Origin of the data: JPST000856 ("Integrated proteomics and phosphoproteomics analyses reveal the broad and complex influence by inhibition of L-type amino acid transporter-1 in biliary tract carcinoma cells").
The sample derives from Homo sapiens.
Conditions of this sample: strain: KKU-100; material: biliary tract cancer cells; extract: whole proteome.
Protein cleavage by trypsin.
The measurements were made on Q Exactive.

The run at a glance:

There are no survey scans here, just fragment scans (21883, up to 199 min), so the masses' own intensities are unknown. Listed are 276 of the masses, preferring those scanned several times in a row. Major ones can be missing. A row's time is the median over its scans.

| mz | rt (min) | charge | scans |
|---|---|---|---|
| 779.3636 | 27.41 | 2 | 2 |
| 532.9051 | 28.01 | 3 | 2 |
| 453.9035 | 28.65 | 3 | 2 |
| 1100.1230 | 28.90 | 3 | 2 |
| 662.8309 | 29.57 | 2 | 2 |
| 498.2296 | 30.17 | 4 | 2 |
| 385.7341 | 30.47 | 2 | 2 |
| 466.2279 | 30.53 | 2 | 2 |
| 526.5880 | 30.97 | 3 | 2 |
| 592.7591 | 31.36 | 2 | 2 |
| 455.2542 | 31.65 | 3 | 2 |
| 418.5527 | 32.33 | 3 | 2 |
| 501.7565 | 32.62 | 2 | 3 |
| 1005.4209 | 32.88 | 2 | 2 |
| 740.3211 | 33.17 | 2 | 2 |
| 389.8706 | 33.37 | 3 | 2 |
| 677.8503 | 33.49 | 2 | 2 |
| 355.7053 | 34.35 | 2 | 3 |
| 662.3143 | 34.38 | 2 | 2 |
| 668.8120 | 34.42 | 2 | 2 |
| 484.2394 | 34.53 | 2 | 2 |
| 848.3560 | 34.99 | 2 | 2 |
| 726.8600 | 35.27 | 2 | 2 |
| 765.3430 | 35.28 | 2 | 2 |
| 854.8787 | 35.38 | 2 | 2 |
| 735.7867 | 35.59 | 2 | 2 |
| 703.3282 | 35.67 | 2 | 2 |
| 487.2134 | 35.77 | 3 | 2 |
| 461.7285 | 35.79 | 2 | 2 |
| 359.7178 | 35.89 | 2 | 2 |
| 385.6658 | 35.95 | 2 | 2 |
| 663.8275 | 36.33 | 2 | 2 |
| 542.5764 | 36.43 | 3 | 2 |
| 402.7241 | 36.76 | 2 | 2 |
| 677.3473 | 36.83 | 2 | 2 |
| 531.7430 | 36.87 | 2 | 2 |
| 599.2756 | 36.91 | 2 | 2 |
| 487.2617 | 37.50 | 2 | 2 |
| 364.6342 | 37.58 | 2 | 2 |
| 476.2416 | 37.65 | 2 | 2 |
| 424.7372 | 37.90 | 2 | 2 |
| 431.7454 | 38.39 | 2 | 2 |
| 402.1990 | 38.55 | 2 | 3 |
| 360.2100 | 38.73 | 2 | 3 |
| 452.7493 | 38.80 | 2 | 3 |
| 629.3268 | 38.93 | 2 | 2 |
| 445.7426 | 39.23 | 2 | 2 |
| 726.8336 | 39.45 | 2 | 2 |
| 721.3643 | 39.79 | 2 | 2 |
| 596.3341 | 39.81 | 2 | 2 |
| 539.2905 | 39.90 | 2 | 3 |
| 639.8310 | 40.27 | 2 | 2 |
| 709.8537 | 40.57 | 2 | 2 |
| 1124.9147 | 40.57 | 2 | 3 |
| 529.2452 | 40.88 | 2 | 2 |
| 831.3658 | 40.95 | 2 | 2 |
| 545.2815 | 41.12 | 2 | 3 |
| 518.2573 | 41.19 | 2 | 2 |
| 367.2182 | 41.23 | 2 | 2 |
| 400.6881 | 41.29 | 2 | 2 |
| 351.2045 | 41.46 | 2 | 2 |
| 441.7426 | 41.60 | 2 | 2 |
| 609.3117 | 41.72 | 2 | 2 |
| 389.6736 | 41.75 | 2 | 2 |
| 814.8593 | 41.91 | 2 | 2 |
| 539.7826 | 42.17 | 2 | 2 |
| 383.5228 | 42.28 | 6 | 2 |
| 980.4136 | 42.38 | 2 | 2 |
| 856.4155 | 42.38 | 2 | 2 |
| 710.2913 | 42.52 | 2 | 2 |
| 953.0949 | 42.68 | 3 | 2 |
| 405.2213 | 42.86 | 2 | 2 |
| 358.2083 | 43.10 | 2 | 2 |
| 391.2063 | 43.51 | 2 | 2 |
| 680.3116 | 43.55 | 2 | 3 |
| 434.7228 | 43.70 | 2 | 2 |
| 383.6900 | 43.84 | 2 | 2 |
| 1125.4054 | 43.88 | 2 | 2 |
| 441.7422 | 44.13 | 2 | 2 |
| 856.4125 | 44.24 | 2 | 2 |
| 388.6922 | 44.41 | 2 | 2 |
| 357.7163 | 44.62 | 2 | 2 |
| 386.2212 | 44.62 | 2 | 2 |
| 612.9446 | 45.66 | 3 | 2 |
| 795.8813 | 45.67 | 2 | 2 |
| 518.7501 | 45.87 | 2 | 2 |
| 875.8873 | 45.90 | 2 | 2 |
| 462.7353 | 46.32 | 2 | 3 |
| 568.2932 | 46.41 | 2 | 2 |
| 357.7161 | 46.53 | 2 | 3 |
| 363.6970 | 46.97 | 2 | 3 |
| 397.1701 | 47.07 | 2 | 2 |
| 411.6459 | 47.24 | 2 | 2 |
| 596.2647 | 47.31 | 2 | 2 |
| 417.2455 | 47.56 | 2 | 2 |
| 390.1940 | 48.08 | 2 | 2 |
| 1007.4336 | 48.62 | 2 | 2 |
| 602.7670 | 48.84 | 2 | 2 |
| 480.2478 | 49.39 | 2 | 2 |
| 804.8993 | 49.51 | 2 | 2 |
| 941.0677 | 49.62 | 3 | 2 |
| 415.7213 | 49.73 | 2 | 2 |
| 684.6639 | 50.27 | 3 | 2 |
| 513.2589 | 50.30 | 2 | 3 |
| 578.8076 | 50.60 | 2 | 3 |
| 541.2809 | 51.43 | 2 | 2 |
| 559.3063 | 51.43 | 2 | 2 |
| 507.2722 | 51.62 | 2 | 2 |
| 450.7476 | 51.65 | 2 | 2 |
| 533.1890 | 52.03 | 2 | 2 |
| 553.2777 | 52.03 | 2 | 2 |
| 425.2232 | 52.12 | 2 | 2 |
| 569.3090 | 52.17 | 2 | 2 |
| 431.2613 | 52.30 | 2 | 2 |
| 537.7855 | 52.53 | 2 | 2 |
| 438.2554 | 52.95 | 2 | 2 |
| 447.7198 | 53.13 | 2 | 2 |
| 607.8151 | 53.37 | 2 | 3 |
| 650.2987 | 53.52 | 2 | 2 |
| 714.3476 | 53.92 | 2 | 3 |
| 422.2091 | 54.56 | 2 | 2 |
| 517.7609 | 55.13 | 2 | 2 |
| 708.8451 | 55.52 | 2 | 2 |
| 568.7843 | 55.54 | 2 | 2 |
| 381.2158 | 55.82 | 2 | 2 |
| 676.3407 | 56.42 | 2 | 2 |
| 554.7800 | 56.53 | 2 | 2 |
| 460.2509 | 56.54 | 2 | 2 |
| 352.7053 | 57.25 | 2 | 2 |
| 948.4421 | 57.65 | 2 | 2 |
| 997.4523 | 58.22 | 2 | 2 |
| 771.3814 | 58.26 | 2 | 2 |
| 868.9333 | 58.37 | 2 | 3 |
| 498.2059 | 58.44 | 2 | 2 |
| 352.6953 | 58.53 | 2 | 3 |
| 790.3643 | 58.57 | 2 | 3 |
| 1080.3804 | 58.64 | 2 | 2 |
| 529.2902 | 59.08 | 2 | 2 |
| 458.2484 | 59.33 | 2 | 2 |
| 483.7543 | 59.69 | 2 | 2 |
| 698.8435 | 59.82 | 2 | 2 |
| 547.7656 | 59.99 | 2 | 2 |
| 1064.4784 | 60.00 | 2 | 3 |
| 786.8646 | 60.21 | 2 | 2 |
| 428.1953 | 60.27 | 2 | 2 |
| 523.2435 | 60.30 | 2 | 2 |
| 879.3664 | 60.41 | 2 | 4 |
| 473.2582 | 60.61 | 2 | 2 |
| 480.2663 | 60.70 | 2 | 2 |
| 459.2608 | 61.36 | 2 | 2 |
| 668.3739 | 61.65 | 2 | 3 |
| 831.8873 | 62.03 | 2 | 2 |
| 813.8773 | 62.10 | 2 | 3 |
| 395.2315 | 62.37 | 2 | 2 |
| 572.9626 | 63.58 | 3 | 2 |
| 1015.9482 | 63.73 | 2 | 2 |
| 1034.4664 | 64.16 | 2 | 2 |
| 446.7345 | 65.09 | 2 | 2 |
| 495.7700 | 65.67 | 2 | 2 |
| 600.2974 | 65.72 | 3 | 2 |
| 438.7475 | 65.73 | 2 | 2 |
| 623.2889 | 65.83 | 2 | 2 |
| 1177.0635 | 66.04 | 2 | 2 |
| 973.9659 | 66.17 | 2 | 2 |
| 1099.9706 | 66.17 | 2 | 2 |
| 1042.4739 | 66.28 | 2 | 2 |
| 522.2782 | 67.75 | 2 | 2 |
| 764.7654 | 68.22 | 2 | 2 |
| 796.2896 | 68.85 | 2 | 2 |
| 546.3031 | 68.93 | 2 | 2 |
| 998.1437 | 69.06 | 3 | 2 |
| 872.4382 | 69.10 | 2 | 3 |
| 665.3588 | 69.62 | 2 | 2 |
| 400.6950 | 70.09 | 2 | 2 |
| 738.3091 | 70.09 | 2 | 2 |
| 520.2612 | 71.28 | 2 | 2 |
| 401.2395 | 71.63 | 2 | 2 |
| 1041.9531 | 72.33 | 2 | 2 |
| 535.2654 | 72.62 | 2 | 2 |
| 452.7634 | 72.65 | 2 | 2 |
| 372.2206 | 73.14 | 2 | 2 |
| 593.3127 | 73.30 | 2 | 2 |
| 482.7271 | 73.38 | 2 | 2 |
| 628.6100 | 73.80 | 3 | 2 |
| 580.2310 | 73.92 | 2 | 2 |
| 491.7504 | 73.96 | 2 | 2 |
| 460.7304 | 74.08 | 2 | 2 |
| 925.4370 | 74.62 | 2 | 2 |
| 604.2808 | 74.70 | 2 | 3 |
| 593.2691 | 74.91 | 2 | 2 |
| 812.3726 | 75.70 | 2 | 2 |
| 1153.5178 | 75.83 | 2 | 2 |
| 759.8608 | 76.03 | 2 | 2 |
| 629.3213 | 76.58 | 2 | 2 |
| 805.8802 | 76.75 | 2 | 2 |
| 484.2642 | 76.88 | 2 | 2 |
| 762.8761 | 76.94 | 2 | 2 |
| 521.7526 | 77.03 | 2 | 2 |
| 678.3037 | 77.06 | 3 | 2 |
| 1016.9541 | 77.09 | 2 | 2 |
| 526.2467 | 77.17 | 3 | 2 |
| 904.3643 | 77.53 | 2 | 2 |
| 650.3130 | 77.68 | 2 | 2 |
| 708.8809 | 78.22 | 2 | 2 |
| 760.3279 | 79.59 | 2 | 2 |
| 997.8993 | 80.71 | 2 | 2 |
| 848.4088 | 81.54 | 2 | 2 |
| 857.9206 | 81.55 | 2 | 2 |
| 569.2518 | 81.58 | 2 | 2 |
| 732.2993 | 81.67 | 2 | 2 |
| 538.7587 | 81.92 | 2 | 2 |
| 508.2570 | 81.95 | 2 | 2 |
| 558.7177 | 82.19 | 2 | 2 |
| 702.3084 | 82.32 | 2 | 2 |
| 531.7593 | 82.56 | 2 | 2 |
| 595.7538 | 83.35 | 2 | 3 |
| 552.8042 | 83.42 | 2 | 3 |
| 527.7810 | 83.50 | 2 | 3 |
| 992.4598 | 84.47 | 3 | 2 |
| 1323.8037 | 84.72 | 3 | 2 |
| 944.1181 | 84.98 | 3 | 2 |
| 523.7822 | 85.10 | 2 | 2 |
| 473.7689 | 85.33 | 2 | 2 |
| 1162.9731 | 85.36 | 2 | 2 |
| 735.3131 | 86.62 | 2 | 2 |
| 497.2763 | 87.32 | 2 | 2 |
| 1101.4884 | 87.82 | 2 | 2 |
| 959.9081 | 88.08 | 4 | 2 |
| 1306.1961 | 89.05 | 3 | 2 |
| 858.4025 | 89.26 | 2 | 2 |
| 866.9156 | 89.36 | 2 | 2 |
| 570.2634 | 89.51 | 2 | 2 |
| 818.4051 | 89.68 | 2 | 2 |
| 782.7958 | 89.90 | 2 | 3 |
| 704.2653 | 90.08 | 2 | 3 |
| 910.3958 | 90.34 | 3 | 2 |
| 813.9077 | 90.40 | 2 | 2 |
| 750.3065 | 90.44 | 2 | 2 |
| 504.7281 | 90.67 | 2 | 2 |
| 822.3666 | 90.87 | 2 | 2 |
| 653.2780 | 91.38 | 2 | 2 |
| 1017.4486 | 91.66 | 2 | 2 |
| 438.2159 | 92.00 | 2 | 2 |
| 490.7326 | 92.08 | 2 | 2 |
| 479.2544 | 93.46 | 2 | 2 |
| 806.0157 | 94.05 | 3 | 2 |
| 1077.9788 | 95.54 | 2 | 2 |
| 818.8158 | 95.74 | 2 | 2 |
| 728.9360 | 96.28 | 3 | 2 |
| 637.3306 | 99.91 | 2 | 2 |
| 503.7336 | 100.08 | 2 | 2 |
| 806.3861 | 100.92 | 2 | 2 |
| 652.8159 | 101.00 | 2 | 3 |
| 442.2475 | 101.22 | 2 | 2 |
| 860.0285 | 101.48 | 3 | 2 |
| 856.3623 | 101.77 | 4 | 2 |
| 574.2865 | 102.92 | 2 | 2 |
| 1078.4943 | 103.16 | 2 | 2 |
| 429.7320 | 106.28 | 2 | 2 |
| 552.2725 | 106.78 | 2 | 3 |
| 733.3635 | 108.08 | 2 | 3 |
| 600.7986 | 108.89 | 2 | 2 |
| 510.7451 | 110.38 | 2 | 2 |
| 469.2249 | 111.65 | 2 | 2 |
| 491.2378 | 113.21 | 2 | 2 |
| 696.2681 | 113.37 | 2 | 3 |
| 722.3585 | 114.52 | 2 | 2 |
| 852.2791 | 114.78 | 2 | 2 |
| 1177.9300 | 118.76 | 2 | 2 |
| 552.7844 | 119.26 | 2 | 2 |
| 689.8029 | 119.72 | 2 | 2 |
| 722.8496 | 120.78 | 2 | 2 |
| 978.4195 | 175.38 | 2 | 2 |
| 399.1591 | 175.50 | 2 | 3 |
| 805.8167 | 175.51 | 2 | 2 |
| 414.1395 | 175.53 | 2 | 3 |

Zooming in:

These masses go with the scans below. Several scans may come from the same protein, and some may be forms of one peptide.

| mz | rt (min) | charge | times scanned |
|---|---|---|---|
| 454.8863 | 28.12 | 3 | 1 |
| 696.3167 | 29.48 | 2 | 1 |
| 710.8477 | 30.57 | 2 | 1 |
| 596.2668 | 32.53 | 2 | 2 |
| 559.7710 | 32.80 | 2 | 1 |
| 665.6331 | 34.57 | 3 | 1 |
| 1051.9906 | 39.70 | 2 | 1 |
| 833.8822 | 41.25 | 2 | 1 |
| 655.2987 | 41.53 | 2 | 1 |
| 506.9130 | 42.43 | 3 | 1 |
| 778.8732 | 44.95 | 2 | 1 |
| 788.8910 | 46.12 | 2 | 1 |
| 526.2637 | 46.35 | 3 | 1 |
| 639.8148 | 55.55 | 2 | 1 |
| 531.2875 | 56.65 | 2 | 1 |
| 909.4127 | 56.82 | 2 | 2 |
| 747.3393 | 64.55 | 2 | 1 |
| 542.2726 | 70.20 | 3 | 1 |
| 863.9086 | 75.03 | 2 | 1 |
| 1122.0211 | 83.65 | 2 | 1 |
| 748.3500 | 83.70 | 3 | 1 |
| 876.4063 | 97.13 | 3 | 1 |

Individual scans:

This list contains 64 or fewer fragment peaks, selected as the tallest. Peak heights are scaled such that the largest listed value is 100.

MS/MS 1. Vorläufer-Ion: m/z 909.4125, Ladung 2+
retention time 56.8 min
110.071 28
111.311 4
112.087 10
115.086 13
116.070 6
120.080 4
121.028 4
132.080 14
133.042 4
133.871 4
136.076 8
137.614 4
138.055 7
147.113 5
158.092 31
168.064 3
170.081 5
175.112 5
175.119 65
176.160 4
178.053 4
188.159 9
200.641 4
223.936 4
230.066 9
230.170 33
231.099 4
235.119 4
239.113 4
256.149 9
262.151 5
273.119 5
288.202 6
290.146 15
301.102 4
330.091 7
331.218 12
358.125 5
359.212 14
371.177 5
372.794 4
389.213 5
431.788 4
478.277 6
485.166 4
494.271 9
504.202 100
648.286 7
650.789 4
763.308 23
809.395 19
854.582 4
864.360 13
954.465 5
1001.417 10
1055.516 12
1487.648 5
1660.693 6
Possible peptides:
- [+229.1629]-EC[+57.0215]EDTHLGEEVDR 99%
Protein: Nardilysin (NRDC, O43847)
Ion assignments: immonium H at 110.071, immonium R-17 at 112.087, immonium C(cam) at 133.042, y1-17 at 158.092, y1 at 175.119, whole tag at 230.170, y2-17 at 273.119, y2 at 290.146, a1 at 331.218, b1 at 359.212, y3 at 389.213, b3 at 648.286, b9^2 at 650.789, b4 at 763.308, b5 at 864.360, y8 at 954.465, b6 at 1001.417, y9 at 1055.516

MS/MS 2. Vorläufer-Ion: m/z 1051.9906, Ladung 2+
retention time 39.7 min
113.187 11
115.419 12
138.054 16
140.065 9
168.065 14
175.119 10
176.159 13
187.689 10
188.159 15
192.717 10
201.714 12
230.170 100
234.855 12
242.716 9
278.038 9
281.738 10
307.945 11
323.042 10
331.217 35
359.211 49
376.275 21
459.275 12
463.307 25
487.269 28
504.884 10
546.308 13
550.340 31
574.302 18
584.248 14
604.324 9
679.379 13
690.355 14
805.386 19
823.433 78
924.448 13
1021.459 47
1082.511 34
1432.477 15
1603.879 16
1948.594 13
Possible peptides:
- [+229.1629]-EQSGSSTN[+0.9840]GSN[+0.9840]GSESSK[+229.1629] 98%
Protein: Transcription factor Sp1 (SP1, P08047)
Ion assignments: whole tag at 230.170, a1 at 331.217, b1 at 359.211, y1 at 376.275, a2 at 459.275, y2 at 463.307, b2 at 487.269, a3 at 546.308, y3 at 550.340, b3 at 574.302, y4 at 679.379, b6 at 805.386, y6 at 823.433, b8 at 1021.459, y9 at 1082.511

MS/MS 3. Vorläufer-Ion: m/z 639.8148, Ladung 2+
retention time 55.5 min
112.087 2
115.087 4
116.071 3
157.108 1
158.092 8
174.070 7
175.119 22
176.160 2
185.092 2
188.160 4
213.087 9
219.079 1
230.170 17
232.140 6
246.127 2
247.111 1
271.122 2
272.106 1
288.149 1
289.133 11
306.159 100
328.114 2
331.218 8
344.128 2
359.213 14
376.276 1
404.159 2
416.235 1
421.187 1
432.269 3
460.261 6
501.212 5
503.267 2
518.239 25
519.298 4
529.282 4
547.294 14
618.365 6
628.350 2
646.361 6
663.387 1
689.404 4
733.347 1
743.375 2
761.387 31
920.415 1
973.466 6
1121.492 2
Possible peptides:
- [+229.1629]-ETSVDPDMR 99%
Protein: Sepiapterin reductase (SPR, P35270)
Ion assignments: immonium R-17 at 112.087, y1-18 at 157.108, y1-17 at 158.092, y1 at 175.119, DP-28 internal at 185.092, DP internal at 213.087, whole tag at 230.170, y2-18 at 288.149, y2-17 at 289.133, y2 at 306.159, DPD internal at 328.114, a1 at 331.218, PDM internal at 344.128, b1 at 359.213, y3-17 at 404.159, y3 at 421.187, a2 at 432.269, b2 at 460.261, y4-17 at 501.212, y4 at 518.239, a3 at 519.298, b3-18 at 529.282, b3 at 547.294, a4 at 618.365, b4-18 at 628.350, b4 at 646.361, b5-18 at 743.375, b5 at 761.387, y8 at 920.415, b7 at 973.466

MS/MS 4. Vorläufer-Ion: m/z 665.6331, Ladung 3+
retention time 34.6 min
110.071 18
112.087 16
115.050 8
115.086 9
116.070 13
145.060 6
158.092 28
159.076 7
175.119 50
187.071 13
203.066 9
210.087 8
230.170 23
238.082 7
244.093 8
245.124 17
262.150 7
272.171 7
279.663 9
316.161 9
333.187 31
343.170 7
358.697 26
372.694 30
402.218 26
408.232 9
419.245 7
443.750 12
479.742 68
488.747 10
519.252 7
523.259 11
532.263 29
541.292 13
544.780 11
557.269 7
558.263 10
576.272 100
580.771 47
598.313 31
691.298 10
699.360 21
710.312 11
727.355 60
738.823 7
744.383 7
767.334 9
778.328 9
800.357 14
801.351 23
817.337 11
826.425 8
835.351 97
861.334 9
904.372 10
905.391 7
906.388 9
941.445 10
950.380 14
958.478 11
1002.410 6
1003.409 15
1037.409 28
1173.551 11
Possible peptides:
- [+229.1629]-GDRGEVDSN[+0.9840]GSDGGEASR 99%
Protein: Lysine-specific demethylase 3B (KDM3B, Q7LBC6)
Ion assignments: immonium R-17 at 112.087, GG internal at 115.050, GS internal at 145.060, y1-17 at 158.092, AS internal at 159.076, y1 at 175.119, GE internal at 187.071, DS internal at 203.066, whole tag at 230.170, GGE internal at 244.093, y2-17 at 245.124, y2 at 262.150, b3^2 at 279.663, y3-17 at 316.161, y3 at 333.187, RGE internal at 343.170, b5^2 at 372.694, b2 at 402.218, b7^2 at 479.742, y5 at 519.252, b8^2 at 523.259, b3-17 at 541.292, y6-18 at 558.263, y6 at 576.272, b9^2 at 580.771, b4-17 at 598.313, y7 at 691.298, b12^2 at 710.312, b5-17 at 727.355, b13^2 at 738.823, b5 at 744.383, b14^2 at 767.334, y8 at 778.328, y9-18 at 817.337, b6-17 at 826.425, y9 at 835.351, b7-17 at 941.445, y10 at 950.380, b7 at 958.478, y11 at 1037.409

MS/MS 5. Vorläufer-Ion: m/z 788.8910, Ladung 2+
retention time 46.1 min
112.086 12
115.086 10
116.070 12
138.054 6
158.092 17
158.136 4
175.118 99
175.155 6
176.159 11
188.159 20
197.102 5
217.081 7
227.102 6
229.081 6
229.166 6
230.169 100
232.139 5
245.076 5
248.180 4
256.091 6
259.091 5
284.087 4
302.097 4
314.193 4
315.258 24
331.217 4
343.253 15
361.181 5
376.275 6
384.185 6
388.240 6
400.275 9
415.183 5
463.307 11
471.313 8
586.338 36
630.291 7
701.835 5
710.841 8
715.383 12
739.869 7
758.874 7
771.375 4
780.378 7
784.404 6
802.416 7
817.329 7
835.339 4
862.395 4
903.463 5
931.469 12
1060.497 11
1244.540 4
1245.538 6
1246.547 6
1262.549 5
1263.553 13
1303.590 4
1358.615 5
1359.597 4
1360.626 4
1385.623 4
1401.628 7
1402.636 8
Possible peptides:
- [+229.1629]-LGADESEEEGRR 99%
Protein: Nardilysin (NRDC, O43847)
Ion assignments: immonium R-17 at 112.086, y1-17 at 158.092, y1 at 175.118, ES internal at 217.081, whole tag at 230.169, DE internal at 245.076, EE internal at 259.091, y2-17 at 314.193, a1 at 315.258, y2 at 331.217, b1 at 343.253, y3 at 388.240, b2 at 400.275, b3 at 471.313, b4 at 586.338, b11^2 at 701.835, b5 at 715.383, prec-17^2 at 780.378, b6-18 at 784.404, b6 at 802.416, y7 at 862.395, b8 at 1060.497, b10 at 1246.547, b11-17 at 1385.623

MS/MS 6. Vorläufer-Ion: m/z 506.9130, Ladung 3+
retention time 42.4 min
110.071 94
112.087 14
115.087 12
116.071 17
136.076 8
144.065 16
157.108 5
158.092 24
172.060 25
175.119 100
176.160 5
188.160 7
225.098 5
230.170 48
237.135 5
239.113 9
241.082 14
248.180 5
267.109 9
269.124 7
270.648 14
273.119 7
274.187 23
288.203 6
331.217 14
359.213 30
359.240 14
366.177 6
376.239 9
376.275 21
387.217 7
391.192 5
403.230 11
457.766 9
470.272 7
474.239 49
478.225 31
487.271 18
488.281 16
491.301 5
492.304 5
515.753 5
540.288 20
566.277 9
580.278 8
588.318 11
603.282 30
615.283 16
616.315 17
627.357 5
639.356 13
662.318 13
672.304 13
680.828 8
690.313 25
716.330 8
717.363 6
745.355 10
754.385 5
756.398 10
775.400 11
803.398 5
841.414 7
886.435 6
Possible peptides:
- [+229.1629]-EN[+0.9840]ESLTHSTDR 99%
Protein: Palladin (PALLD, Q8WX93)
Ion assignments: immonium H at 110.071, immonium R-17 at 112.087, y1-18 at 157.108, y1-17 at 158.092, y1 at 175.119, HS internal at 225.098, whole tag at 230.170, TH internal at 239.113, y2-17 at 273.119, a1 at 331.217, b1 at 359.213, y3 at 391.192, b2 at 474.239, y4 at 478.225, b3 at 603.282, y5 at 615.283, a4 at 662.318, b4-18 at 672.304, b4 at 690.313, y6 at 716.330, a5 at 775.400, b5 at 803.398, b6-18 at 886.435

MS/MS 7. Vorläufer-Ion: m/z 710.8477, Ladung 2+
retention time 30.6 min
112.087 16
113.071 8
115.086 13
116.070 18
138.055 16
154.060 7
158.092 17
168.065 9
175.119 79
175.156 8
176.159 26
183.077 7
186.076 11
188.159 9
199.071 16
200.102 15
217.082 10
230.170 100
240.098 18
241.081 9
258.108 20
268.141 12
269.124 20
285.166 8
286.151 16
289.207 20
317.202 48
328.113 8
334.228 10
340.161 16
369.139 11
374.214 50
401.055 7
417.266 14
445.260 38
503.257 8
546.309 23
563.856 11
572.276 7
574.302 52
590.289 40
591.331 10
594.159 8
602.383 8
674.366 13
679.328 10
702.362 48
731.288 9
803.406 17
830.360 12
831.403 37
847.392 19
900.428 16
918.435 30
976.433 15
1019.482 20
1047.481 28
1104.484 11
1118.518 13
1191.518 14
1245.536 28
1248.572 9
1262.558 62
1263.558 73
Possible peptides:
- [+229.1629]-SQEQESEAQR 99%
Protein: Regulator of nonsense transcripts 3A (UPF3A, Q9H1J1)
Ion assignments: immonium R-17 at 112.087, y1-17 at 158.092, y1 at 175.119, ES-18 internal at 199.071, AQ internal at 200.102, ES internal at 217.082, whole tag at 230.170, QE-18 internal at 240.098, QE internal at 258.108, y2-18 at 285.166, y2-17 at 286.151, a1 at 289.207, b1 at 317.202, y3 at 374.214, a2 at 417.266, b2 at 445.260, y4 at 503.257, a3 at 546.309, y5-18 at 572.276, b3 at 574.302, y5 at 590.289, a4 at 674.366, b4 at 702.362, a5 at 803.406, y7-17 at 830.360, b5 at 831.403, y7 at 847.392, b6-18 at 900.428, b6 at 918.435, y8 at 976.433, a7 at 1019.482, b7 at 1047.481, y9 at 1104.484, b8 at 1118.518

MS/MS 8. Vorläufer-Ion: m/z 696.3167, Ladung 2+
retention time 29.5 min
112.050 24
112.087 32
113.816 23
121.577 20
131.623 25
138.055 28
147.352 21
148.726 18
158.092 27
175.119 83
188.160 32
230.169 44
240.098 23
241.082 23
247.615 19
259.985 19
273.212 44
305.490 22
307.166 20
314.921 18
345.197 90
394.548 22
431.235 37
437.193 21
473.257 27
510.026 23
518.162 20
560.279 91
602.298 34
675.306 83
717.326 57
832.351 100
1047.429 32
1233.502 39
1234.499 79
Possible peptides:
- [+229.1629]-DQEDDEQQR 99%
Protein: Rab GTPase-binding effector protein 1 (RABEP1, Q15276)
Ion assignments: immonium R-17 at 112.087, y1-17 at 158.092, y1 at 175.119, whole tag at 230.169, b1 at 345.197, y3 at 431.235, b2 at 473.257, y4 at 560.279, b3 at 602.298, y5 at 675.306, b4 at 717.326, b5 at 832.351, y8 at 1047.429

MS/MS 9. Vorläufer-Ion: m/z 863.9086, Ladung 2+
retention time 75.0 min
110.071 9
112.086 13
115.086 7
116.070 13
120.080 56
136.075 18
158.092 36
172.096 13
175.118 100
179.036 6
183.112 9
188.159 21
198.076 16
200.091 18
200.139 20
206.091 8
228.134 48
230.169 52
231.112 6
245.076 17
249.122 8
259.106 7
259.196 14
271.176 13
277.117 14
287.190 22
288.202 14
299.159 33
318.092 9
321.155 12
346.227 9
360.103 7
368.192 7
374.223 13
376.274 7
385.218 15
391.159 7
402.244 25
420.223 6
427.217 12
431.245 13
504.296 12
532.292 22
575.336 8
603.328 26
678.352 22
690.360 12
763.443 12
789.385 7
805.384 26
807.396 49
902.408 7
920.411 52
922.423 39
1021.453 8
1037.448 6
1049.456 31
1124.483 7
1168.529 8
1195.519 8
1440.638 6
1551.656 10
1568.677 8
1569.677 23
Possible peptides:
- [+229.1629]-GSGTASDDEFENLR 99%
Protein: E3 ubiquitin-protein ligase HUWE1 (HUWE1, Q7Z6Z7)
Ion assignments: immonium R-17 at 112.086, immonium F at 120.080, y1-17 at 158.092, y1 at 175.118, NL-28 internal at 200.139, NL internal at 228.134, whole tag at 230.169, DE internal at 245.076, EF-28 internal at 249.122, EF-18 internal at 259.106, a1 at 259.196, y2-17 at 271.176, EF internal at 277.117, b1 at 287.190, y2 at 288.202, SDD internal at 318.092, a2 at 346.227, DDE internal at 360.103, b2 at 374.223, y3-17 at 385.218, FEN internal at 391.159, y3 at 402.244, b3 at 431.245, a4 at 504.296, b4 at 532.292, a5 at 575.336, b5 at 603.328, y5 at 678.352, b6 at 690.360, y6-18 at 789.385, b7 at 805.384, y6 at 807.396, b8-18 at 902.408, b8 at 920.411, y7 at 922.423, y8 at 1037.448, b9 at 1049.456, y9 at 1124.483, y10 at 1195.519

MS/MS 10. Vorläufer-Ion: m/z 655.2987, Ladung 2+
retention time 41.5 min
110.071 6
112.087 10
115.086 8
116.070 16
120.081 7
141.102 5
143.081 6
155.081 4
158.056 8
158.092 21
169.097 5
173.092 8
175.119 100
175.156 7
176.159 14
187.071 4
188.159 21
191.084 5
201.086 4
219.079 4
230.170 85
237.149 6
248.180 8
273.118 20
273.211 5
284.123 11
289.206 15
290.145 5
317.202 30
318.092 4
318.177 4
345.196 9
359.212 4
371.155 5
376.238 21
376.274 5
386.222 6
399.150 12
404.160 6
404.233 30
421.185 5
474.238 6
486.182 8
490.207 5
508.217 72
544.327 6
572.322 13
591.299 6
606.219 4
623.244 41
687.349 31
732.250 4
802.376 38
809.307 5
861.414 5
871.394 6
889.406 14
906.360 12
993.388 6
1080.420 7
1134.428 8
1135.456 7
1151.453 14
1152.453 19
Possible peptides:
- [+229.1629]-SSPADDSMDR 99%
Protein: Hsp70-binding protein 1 (HSPBP1, Q9NZL4)
Ion assignments: immonium R-17 at 112.087, PA-28 internal at 141.102, y1-17 at 158.092, PA internal at 169.097, y1 at 175.119, AD internal at 187.071, SM-28 internal at 191.084, SM internal at 219.079, whole tag at 230.170, y2-17 at 273.118, PAD internal at 284.123, a1 at 289.206, y2 at 290.145, b1 at 317.202, DDS internal at 318.092, SPAD internal at 371.155, a2 at 376.238, b2-18 at 386.222, PADD internal at 399.150, y3-17 at 404.160, b2 at 404.233, y3 at 421.185, PADDS internal at 486.182, y4-18 at 490.207, y4 at 508.217, a4 at 544.327, b4 at 572.322, y5-17 at 606.219, y5 at 623.244, b5 at 687.349, b6 at 802.376, y7 at 809.307, a7 at 861.414, b7-18 at 871.394, b7 at 889.406, y8 at 906.360, y9 at 993.388

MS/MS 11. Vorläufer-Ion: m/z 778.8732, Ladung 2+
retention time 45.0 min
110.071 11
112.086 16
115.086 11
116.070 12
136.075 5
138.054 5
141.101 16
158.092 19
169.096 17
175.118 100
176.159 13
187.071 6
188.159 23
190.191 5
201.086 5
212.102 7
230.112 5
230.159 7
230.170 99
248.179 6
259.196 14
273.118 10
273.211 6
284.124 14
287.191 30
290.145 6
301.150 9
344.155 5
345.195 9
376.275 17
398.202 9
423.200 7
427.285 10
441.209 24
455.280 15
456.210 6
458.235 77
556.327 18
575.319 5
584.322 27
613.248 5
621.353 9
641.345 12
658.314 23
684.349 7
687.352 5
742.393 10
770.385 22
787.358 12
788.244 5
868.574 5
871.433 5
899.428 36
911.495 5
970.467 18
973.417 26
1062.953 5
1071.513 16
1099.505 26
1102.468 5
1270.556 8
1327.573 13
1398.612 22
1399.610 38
Possible peptides:
- [+229.1629]-GPAEGEEAEPADR 99%
Protein: Protein phosphatase 1 regulatory subunit 12C (PPP1R12C, Q9BZL4)
Ion assignments: immonium R-17 at 112.086, PA-28 internal at 141.101, y1-17 at 158.092, PA internal at 169.096, y1 at 175.118, EG internal at 187.071, AE internal at 201.086, whole tag at 230.170, a1 at 259.196, y2-17 at 273.118, PAD internal at 284.124, b1 at 287.191, y2 at 290.145, y3-17 at 344.155, a3 at 427.285, y4-17 at 441.209, b3 at 455.280, y4 at 458.235, a4 at 556.327, b4 at 584.322, PAEGEE internal at 613.248, b5 at 641.345, y6 at 658.314, a6 at 742.393, b6 at 770.385, y7 at 787.358, a7 at 871.433, b7 at 899.428, b8 at 970.467, y9 at 973.417, a9 at 1071.513, b9 at 1099.505, y10 at 1102.468, y12 at 1270.556

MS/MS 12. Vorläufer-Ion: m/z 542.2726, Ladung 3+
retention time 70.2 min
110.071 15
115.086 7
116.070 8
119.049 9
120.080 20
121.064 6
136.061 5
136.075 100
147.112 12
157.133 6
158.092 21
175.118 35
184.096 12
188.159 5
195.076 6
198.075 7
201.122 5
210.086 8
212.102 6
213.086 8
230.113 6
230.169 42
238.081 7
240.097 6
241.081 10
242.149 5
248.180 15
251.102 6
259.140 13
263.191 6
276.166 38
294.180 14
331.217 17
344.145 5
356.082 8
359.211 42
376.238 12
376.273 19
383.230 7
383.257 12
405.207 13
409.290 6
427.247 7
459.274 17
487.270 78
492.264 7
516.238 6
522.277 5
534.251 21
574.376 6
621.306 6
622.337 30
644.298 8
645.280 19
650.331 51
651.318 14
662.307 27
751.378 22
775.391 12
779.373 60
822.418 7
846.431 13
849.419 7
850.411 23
Possible peptides:
- [+229.1629]-EQYEALQEETR 99%
Protein: Microtubule-actin cross-linking factor 1, isoforms 1/2/3/4/5 (MACF1, Q9UPN3)
Ion assignments: immonium Y at 136.075, y1-17 at 158.092, y1 at 175.118, whole tag at 230.169, LQ internal at 242.149, y2-17 at 259.140, y2 at 276.166, a1 at 331.217, b1 at 359.211, y3 at 405.207, a2 at 459.274, b2 at 487.270, y4-18 at 516.238, y4 at 534.251, a3 at 622.337, y5-18 at 644.298, y5-17 at 645.280, b3 at 650.331, y5 at 662.307, a4 at 751.378, y6 at 775.391, b4 at 779.373, a5 at 822.418, y7 at 846.431, b5 at 850.411

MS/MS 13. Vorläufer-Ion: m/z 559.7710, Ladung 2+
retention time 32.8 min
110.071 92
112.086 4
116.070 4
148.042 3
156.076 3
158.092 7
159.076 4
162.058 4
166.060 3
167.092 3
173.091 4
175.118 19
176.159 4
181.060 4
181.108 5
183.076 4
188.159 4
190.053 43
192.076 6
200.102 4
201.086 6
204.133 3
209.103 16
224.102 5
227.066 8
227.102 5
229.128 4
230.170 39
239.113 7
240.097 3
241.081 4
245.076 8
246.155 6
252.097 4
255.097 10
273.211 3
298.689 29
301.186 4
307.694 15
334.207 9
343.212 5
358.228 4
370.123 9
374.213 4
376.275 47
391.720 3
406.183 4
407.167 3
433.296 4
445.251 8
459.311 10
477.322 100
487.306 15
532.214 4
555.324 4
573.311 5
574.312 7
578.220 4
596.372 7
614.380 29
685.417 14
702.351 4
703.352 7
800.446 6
Possible peptides: no peptide assigned

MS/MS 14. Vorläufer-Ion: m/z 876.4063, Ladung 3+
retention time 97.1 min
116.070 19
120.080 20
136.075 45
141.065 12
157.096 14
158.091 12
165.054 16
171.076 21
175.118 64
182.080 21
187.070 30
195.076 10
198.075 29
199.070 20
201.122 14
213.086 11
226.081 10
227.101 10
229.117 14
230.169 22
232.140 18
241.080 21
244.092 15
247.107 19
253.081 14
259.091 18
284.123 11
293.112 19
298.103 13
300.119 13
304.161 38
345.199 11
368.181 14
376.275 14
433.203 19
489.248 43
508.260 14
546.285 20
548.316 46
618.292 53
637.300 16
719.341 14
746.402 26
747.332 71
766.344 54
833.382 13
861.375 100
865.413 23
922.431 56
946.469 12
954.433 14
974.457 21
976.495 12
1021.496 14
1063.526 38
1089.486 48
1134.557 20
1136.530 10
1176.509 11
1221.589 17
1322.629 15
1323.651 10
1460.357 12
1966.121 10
Possible peptides:
- [+229.1629]-GSDEENLDSETSASTESLLEER 99%
Protein: Unconventional myosin-IXb (MYO9B, Q13459)
Ion assignments: y1-17 at 158.091, y1 at 175.118, SL internal at 201.122, EN-18 internal at 226.081, LD internal at 229.117, whole tag at 230.169, EE-18 internal at 241.080, EN internal at 244.092, EE internal at 259.091, y2 at 304.161, y3 at 433.203, b3 at 489.248, y4 at 546.285, b4 at 618.292, a5 at 719.341, y6 at 746.402, b5 at 747.332, a6 at 833.382, b6 at 861.375, a7 at 946.469, b7 at 974.457, y8 at 976.495, y9 at 1063.526, b8 at 1089.486, y10 at 1134.557, b9 at 1176.509, y11 at 1221.589, y12 at 1322.629

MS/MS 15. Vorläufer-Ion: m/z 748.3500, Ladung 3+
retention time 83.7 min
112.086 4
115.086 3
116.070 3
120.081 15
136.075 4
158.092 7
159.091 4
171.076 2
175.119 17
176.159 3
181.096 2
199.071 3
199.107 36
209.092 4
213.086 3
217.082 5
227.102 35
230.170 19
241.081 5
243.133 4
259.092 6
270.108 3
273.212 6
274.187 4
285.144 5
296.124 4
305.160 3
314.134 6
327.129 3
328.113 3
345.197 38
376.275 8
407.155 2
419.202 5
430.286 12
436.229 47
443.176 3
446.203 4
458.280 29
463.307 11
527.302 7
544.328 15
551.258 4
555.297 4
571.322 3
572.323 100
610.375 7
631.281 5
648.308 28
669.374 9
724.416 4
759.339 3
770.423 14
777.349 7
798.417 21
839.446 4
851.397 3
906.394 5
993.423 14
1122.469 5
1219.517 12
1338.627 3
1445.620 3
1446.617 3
Possible peptides:
- [+229.1629]-DLNPEPEPESEEPDGGFR 99%
Protein: Protein phosphatase 1 regulatory subunit 12C (PPP1R12C, Q9BZL4)
Ion assignments: immonium R-17 at 112.086, immonium F at 120.081, y1-17 at 158.092, y1 at 175.119, ES-18 internal at 199.071, PE-28 internal at 199.107, PE-18 internal at 209.092, PD internal at 213.086, ES internal at 217.082, PE internal at 227.102, whole tag at 230.170, EE-18 internal at 241.081, EE internal at 259.092, PDG internal at 270.108, PES-18 internal at 296.124, y2-17 at 305.160, PES internal at 314.134, PDGG internal at 327.129, b1 at 345.197, y4-17 at 419.202, a2 at 430.286, y4 at 436.229, EPES internal at 443.176, b2 at 458.280, a3 at 544.328, y5 at 551.258, b3-17 at 555.297, b3 at 572.323, y6-17 at 631.281, y6 at 648.308, b4 at 669.374, y7-18 at 759.339, a5 at 770.423, y7 at 777.349, b5 at 798.417, y8 at 906.394, y9 at 993.423, y10 at 1122.469, y11 at 1219.517, y13 at 1445.620, y13 M+1 at 1446.617

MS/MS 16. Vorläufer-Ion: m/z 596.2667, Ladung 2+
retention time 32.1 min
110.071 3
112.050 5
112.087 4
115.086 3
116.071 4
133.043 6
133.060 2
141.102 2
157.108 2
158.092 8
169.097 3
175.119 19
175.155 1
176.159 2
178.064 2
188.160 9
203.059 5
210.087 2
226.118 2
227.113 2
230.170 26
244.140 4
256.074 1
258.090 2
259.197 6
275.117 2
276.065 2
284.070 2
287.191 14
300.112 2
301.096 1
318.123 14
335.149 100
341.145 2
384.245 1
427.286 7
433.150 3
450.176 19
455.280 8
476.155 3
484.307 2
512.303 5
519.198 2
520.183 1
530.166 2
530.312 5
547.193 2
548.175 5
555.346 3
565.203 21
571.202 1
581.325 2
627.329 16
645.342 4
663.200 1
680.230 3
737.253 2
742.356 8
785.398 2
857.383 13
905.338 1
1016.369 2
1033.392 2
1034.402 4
Possible peptides:
- [+229.1629]-GPAGN[+0.9840]N[+0.9840]DC[+57.0215]R 99%
Protein: Serine/arginine-rich splicing factor 1 (SRSF1, Q07955)
Ion assignments: immonium R-17 at 112.087, immonium C(cam) at 133.043, PA-28 internal at 141.102, y1-18 at 157.108, y1-17 at 158.092, PA internal at 169.097, y1 at 175.119, PAG internal at 226.118, whole tag at 230.170, a1 at 259.197, DC[+57.0215] internal at 276.065, b1 at 287.191, y2-17 at 318.123, y2 at 335.149, PAGN[+0.9840] internal at 341.145, b2 at 384.245, a3 at 427.286, y3-17 at 433.150, y3 at 450.176, b3 at 455.280, a4 at 484.307, b4 at 512.303, y4-18 at 547.193, y4-17 at 548.175, y4 at 565.203, PAGN[+0.9840]N[+0.9840]D internal at 571.202, b5 at 627.329, y5-17 at 663.200, y5 at 680.230, y6 at 737.253, b6 at 742.356, b7 at 857.383, y8 at 905.338

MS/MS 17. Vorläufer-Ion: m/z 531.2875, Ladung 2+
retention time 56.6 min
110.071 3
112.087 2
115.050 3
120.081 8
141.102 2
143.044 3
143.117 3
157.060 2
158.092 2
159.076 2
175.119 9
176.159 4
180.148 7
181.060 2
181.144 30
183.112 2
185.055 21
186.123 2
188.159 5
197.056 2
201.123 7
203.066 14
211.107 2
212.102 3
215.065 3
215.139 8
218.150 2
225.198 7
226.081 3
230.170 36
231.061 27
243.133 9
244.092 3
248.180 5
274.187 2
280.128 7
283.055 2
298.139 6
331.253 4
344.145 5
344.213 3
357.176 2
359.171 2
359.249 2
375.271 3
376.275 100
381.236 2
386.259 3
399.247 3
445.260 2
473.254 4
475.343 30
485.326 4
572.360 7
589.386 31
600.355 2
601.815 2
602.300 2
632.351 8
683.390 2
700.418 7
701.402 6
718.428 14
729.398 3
Possible peptides:
- DDLENVK[+229.1629] 98%
Protein: Integrin beta-1 (ITGB1, P05556)
Ion assignments: a2 at 203.066, LE-28 internal at 215.139, EN-18 internal at 226.081, whole tag at 230.170, b2 at 231.061, LE internal at 243.133, EN internal at 244.092, b3 at 344.145, LEN internal at 357.176, y1-17 at 359.249, y1 at 376.275, y2 at 475.343, y3-17 at 572.360, y3 at 589.386, y4-18 at 700.418, y4-17 at 701.402, y4 at 718.428

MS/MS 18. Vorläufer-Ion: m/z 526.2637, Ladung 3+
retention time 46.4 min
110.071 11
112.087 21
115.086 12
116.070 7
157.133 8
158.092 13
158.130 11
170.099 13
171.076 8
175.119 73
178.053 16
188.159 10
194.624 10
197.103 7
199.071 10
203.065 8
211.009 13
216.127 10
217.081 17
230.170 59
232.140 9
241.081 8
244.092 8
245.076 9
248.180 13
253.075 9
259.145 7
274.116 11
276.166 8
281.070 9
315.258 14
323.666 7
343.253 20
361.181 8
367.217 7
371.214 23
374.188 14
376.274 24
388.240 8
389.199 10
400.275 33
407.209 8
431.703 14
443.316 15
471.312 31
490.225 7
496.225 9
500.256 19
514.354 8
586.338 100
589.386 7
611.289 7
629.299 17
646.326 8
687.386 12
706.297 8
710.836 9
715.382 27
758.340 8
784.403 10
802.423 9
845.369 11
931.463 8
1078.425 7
Same neutral mass as scan 5, at another charge and at about the same time. The peaks in common include that scan's b1, b2, b3, b4, b5, y1 and y3.
Possible peptides:
- [+229.1629]-LGADESEEEGRR 99%
Protein: Nardilysin (NRDC, O43847)
Ion assignments: immonium R-17 at 112.087, y1-17 at 158.092, y1 at 175.119, y3^2 at 194.624, ES-18 internal at 199.071, ES internal at 217.081, whole tag at 230.170, GAD internal at 244.092, DE internal at 245.076, y4^2 at 259.145, a1 at 315.258, y5^2 at 323.666, b1 at 343.253, y3-17 at 371.214, y3 at 388.240, b2 at 400.275, y7^2 at 431.703, a3 at 443.316, b3 at 471.312, y8^2 at 496.225, y4-17 at 500.256, b4 at 586.338, y5-17 at 629.299, y5 at 646.326, a5 at 687.386, b5 at 715.382, y6-17 at 758.340, b6-18 at 784.403, y7-17 at 845.369, b7 at 931.463

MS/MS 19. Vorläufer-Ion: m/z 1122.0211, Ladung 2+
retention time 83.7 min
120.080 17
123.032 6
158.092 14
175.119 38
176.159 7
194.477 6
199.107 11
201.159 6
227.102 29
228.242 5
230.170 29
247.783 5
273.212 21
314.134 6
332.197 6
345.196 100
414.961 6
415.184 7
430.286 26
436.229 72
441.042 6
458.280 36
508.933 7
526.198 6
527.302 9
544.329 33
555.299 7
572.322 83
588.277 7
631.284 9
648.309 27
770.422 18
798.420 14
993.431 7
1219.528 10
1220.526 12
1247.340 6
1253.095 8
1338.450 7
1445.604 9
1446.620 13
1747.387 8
Same neutral mass as scan 15, in a different charge state and at about the same time. Shared peaks include that scan's b3, b5, y1, y4, y6, y9, y11 and y13.
Possible peptides:
- [+229.1629]-DLNPEPEPESEEPDGGFR 99%
Protein: Protein phosphatase 1 regulatory subunit 12C (PPP1R12C, Q9BZL4)
Ion assignments: immonium F at 120.080, y1-17 at 158.092, y1 at 175.119, PE-28 internal at 199.107, PE internal at 227.102, whole tag at 230.170, PES internal at 314.134, b1 at 345.196, a2 at 430.286, y4 at 436.229, b2 at 458.280, a3 at 544.329, b3-17 at 555.299, b3 at 572.322, y6-17 at 631.284, y6 at 648.309, a5 at 770.422, b5 at 798.420, y9 at 993.431, y11 at 1219.528, y11 M+1 at 1220.526, y13 at 1445.604

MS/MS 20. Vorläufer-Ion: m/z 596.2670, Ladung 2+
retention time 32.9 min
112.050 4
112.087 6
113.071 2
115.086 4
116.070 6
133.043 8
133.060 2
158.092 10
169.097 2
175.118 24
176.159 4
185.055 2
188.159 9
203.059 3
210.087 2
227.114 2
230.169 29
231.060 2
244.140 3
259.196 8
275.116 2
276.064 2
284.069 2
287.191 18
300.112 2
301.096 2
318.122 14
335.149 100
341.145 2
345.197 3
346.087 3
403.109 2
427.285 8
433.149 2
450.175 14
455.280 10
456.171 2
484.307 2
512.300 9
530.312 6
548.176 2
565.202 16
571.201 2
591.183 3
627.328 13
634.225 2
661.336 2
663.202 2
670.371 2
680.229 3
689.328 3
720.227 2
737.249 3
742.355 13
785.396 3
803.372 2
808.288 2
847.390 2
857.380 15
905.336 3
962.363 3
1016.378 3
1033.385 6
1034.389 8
Same precursor as scan 16. The peaks in common include that scan's b7, y1, y2, y3, y4, y5, y6 and y8.
Possible peptides:
- [+229.1629]-GPAGN[+0.9840]N[+0.9840]DC[+57.0215]R 99%
Protein: Serine/arginine-rich splicing factor 1 (SRSF1, Q07955)
Ion assignments: immonium R-17 at 112.087, immonium C(cam) at 133.043, y1-17 at 158.092, PA internal at 169.097, y1 at 175.118, whole tag at 230.169, N[+0.9840]N[+0.9840] internal at 231.060, a1 at 259.196, DC[+57.0215] internal at 276.064, b1 at 287.191, y2-17 at 318.122, y2 at 335.149, PAGN[+0.9840] internal at 341.145, N[+0.9840]N[+0.9840]D internal at 346.087, GN[+0.9840]N[+0.9840]D internal at 403.109, a3 at 427.285, y3-17 at 433.149, y3 at 450.175, b3 at 455.280, PAGN[+0.9840]N[+0.9840] internal at 456.171, a4 at 484.307, b4 at 512.300, y4-17 at 548.176, y4 at 565.202, PAGN[+0.9840]N[+0.9840]D internal at 571.201, b5 at 627.328, y5-17 at 663.202, y5 at 680.229, y6-17 at 720.227, y6 at 737.249, b6 at 742.355, y7 at 808.288, b7 at 857.380, y8 at 905.336

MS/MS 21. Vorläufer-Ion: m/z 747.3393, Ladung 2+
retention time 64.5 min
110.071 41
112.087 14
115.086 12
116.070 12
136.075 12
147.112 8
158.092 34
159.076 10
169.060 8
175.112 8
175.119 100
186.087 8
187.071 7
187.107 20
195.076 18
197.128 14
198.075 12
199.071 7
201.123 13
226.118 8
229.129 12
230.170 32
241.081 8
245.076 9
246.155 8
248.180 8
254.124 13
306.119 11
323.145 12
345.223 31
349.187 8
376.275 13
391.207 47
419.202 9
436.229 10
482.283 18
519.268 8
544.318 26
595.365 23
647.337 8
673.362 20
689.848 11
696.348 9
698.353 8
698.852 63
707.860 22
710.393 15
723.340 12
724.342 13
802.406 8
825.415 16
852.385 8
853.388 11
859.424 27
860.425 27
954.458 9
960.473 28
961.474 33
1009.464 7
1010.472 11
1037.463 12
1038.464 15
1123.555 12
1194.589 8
Possible peptides: unknown

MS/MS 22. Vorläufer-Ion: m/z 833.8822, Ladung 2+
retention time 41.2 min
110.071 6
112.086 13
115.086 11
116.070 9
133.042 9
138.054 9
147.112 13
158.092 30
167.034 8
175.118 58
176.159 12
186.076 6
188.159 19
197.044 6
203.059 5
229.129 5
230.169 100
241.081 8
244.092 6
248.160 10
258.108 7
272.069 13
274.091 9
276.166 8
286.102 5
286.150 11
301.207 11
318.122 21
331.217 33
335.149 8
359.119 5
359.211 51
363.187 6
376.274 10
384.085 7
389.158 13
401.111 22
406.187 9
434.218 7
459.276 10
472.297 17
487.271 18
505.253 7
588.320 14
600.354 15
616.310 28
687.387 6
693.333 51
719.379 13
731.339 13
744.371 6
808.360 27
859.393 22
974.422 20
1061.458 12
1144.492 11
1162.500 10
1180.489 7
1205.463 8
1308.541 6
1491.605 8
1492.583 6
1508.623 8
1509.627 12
Possible peptides:
- [+229.1629]-EQEQDDSTVAC[+57.0215]R 99%
Protein: Lysine-specific demethylase 3B (KDM3B, Q7LBC6)
Ion assignments: immonium R-17 at 112.086, immonium C(cam) at 133.042, y1-17 at 158.092, y1 at 175.118, whole tag at 230.169, QD internal at 244.092, QE internal at 258.108, y2-17 at 318.122, a1 at 331.217, y2 at 335.149, QDD internal at 359.119, b1 at 359.211, y3-17 at 389.158, y3 at 406.187, a2 at 459.276, b2 at 487.271, y4 at 505.253, a3 at 588.320, b3 at 616.310, y6 at 693.333, b4 at 744.371, y7 at 808.360, b5 at 859.393, b6 at 974.422, b7 at 1061.458, b8-18 at 1144.492, b8 at 1162.500, y10 at 1180.489, y11 at 1308.541

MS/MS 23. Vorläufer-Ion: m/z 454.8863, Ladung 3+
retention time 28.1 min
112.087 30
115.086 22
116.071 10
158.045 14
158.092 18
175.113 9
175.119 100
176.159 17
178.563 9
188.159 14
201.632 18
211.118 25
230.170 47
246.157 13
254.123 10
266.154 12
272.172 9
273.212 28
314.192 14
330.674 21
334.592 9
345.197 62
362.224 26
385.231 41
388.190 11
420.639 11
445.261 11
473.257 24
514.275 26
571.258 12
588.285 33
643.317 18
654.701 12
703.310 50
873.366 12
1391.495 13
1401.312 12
Possible peptides:
- [+229.1629]-DQDDEEARR 99%
Protein: Sodium/calcium exchanger 1 (SLC8A1, P32418)
Ion assignments: immonium R-17 at 112.087, y1-17 at 158.092, y1 at 175.119, y3^2 at 201.632, whole tag at 230.170, y4^2 at 266.154, y2-17 at 314.192, y5^2 at 330.674, b1 at 345.197, y3-17 at 385.231, y6^2 at 388.190, a2 at 445.261, b2 at 473.257, y4-17 at 514.275, b3-17 at 571.258, b3 at 588.285, y5-17 at 643.317, b4 at 703.310, y7-17 at 873.366

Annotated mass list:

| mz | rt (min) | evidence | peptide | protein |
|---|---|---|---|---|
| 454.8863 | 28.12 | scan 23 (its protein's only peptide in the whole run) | [+229.1629]-DQDDEEARR | SLC8A1 (rests on one peptide) |
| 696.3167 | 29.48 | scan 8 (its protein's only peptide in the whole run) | [+229.1629]-DQEDDEQQR | RABEP1 (rests on one peptide) |
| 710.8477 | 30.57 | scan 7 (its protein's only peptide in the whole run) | [+229.1629]-SQEQESEAQR | UPF3A (rests on one peptide) |
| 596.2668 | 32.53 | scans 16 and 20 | [+229.1629]-GPAGN[+0.9840]N[+0.9840]DC[+57.0215]R | SRSF1 |
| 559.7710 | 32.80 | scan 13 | unassigned | - |
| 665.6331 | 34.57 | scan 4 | [+229.1629]-GDRGEVDSN[+0.9840]GSDGGEASR | KDM3B |
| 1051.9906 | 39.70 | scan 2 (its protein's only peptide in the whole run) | [+229.1629]-EQSGSSTN[+0.9840]GSN[+0.9840]GSESSK[+229.1629] | SP1 (rests on one peptide) |
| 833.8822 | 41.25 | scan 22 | [+229.1629]-EQEQDDSTVAC[+57.0215]R | KDM3B |
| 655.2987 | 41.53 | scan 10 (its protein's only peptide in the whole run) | [+229.1629]-SSPADDSMDR | HSPBP1 (rests on one peptide) |
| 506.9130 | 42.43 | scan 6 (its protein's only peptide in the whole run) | [+229.1629]-EN[+0.9840]ESLTHSTDR | PALLD (rests on one peptide) |
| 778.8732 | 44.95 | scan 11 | [+229.1629]-GPAEGEEAEPADR | PPP1R12C |
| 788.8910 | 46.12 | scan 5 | [+229.1629]-LGADESEEEGRR | NRDC |
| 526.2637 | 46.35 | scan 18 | [+229.1629]-LGADESEEEGRR | NRDC |
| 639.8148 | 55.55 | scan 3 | [+229.1629]-ETSVDPDMR | SPR |
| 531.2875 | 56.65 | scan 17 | DDLENVK[+229.1629] | ITGB1 |
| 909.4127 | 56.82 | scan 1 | [+229.1629]-EC[+57.0215]EDTHLGEEVDR | NRDC |
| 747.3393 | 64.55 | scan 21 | unassigned | - |
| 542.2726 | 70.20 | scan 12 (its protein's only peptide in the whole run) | [+229.1629]-EQYEALQEETR | MACF1 (rests on one peptide) |
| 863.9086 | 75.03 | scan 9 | [+229.1629]-GSGTASDDEFENLR | HUWE1 |
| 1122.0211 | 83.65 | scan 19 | [+229.1629]-DLNPEPEPESEEPDGGFR | PPP1R12C |
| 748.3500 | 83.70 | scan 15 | [+229.1629]-DLNPEPEPESEEPDGGFR | PPP1R12C |
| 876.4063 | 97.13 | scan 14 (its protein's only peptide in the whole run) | [+229.1629]-GSDEENLDSETSASTESLLEER | MYO9B (rests on one peptide) |

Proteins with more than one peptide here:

- Scans 1, 5 and 18: 2 peptides of Nardilysin (NRDC, O43847). These scans cover residues 81-92 and 1026-1038 of its 1151 residues.
- Scans 4 and 22: 2 peptides of Lysine-specific demethylase 3B (KDM3B, Q7LBC6). These scans cover residues 304-321 and 927-938 of its 1761 residues.
- Scans 11, 15 and 19: 2 peptides of Protein phosphatase 1 regulatory subunit 12C (PPP1R12C, Q9BZL4). These scans cover residues 634-646 and 667-684 of its 782 residues.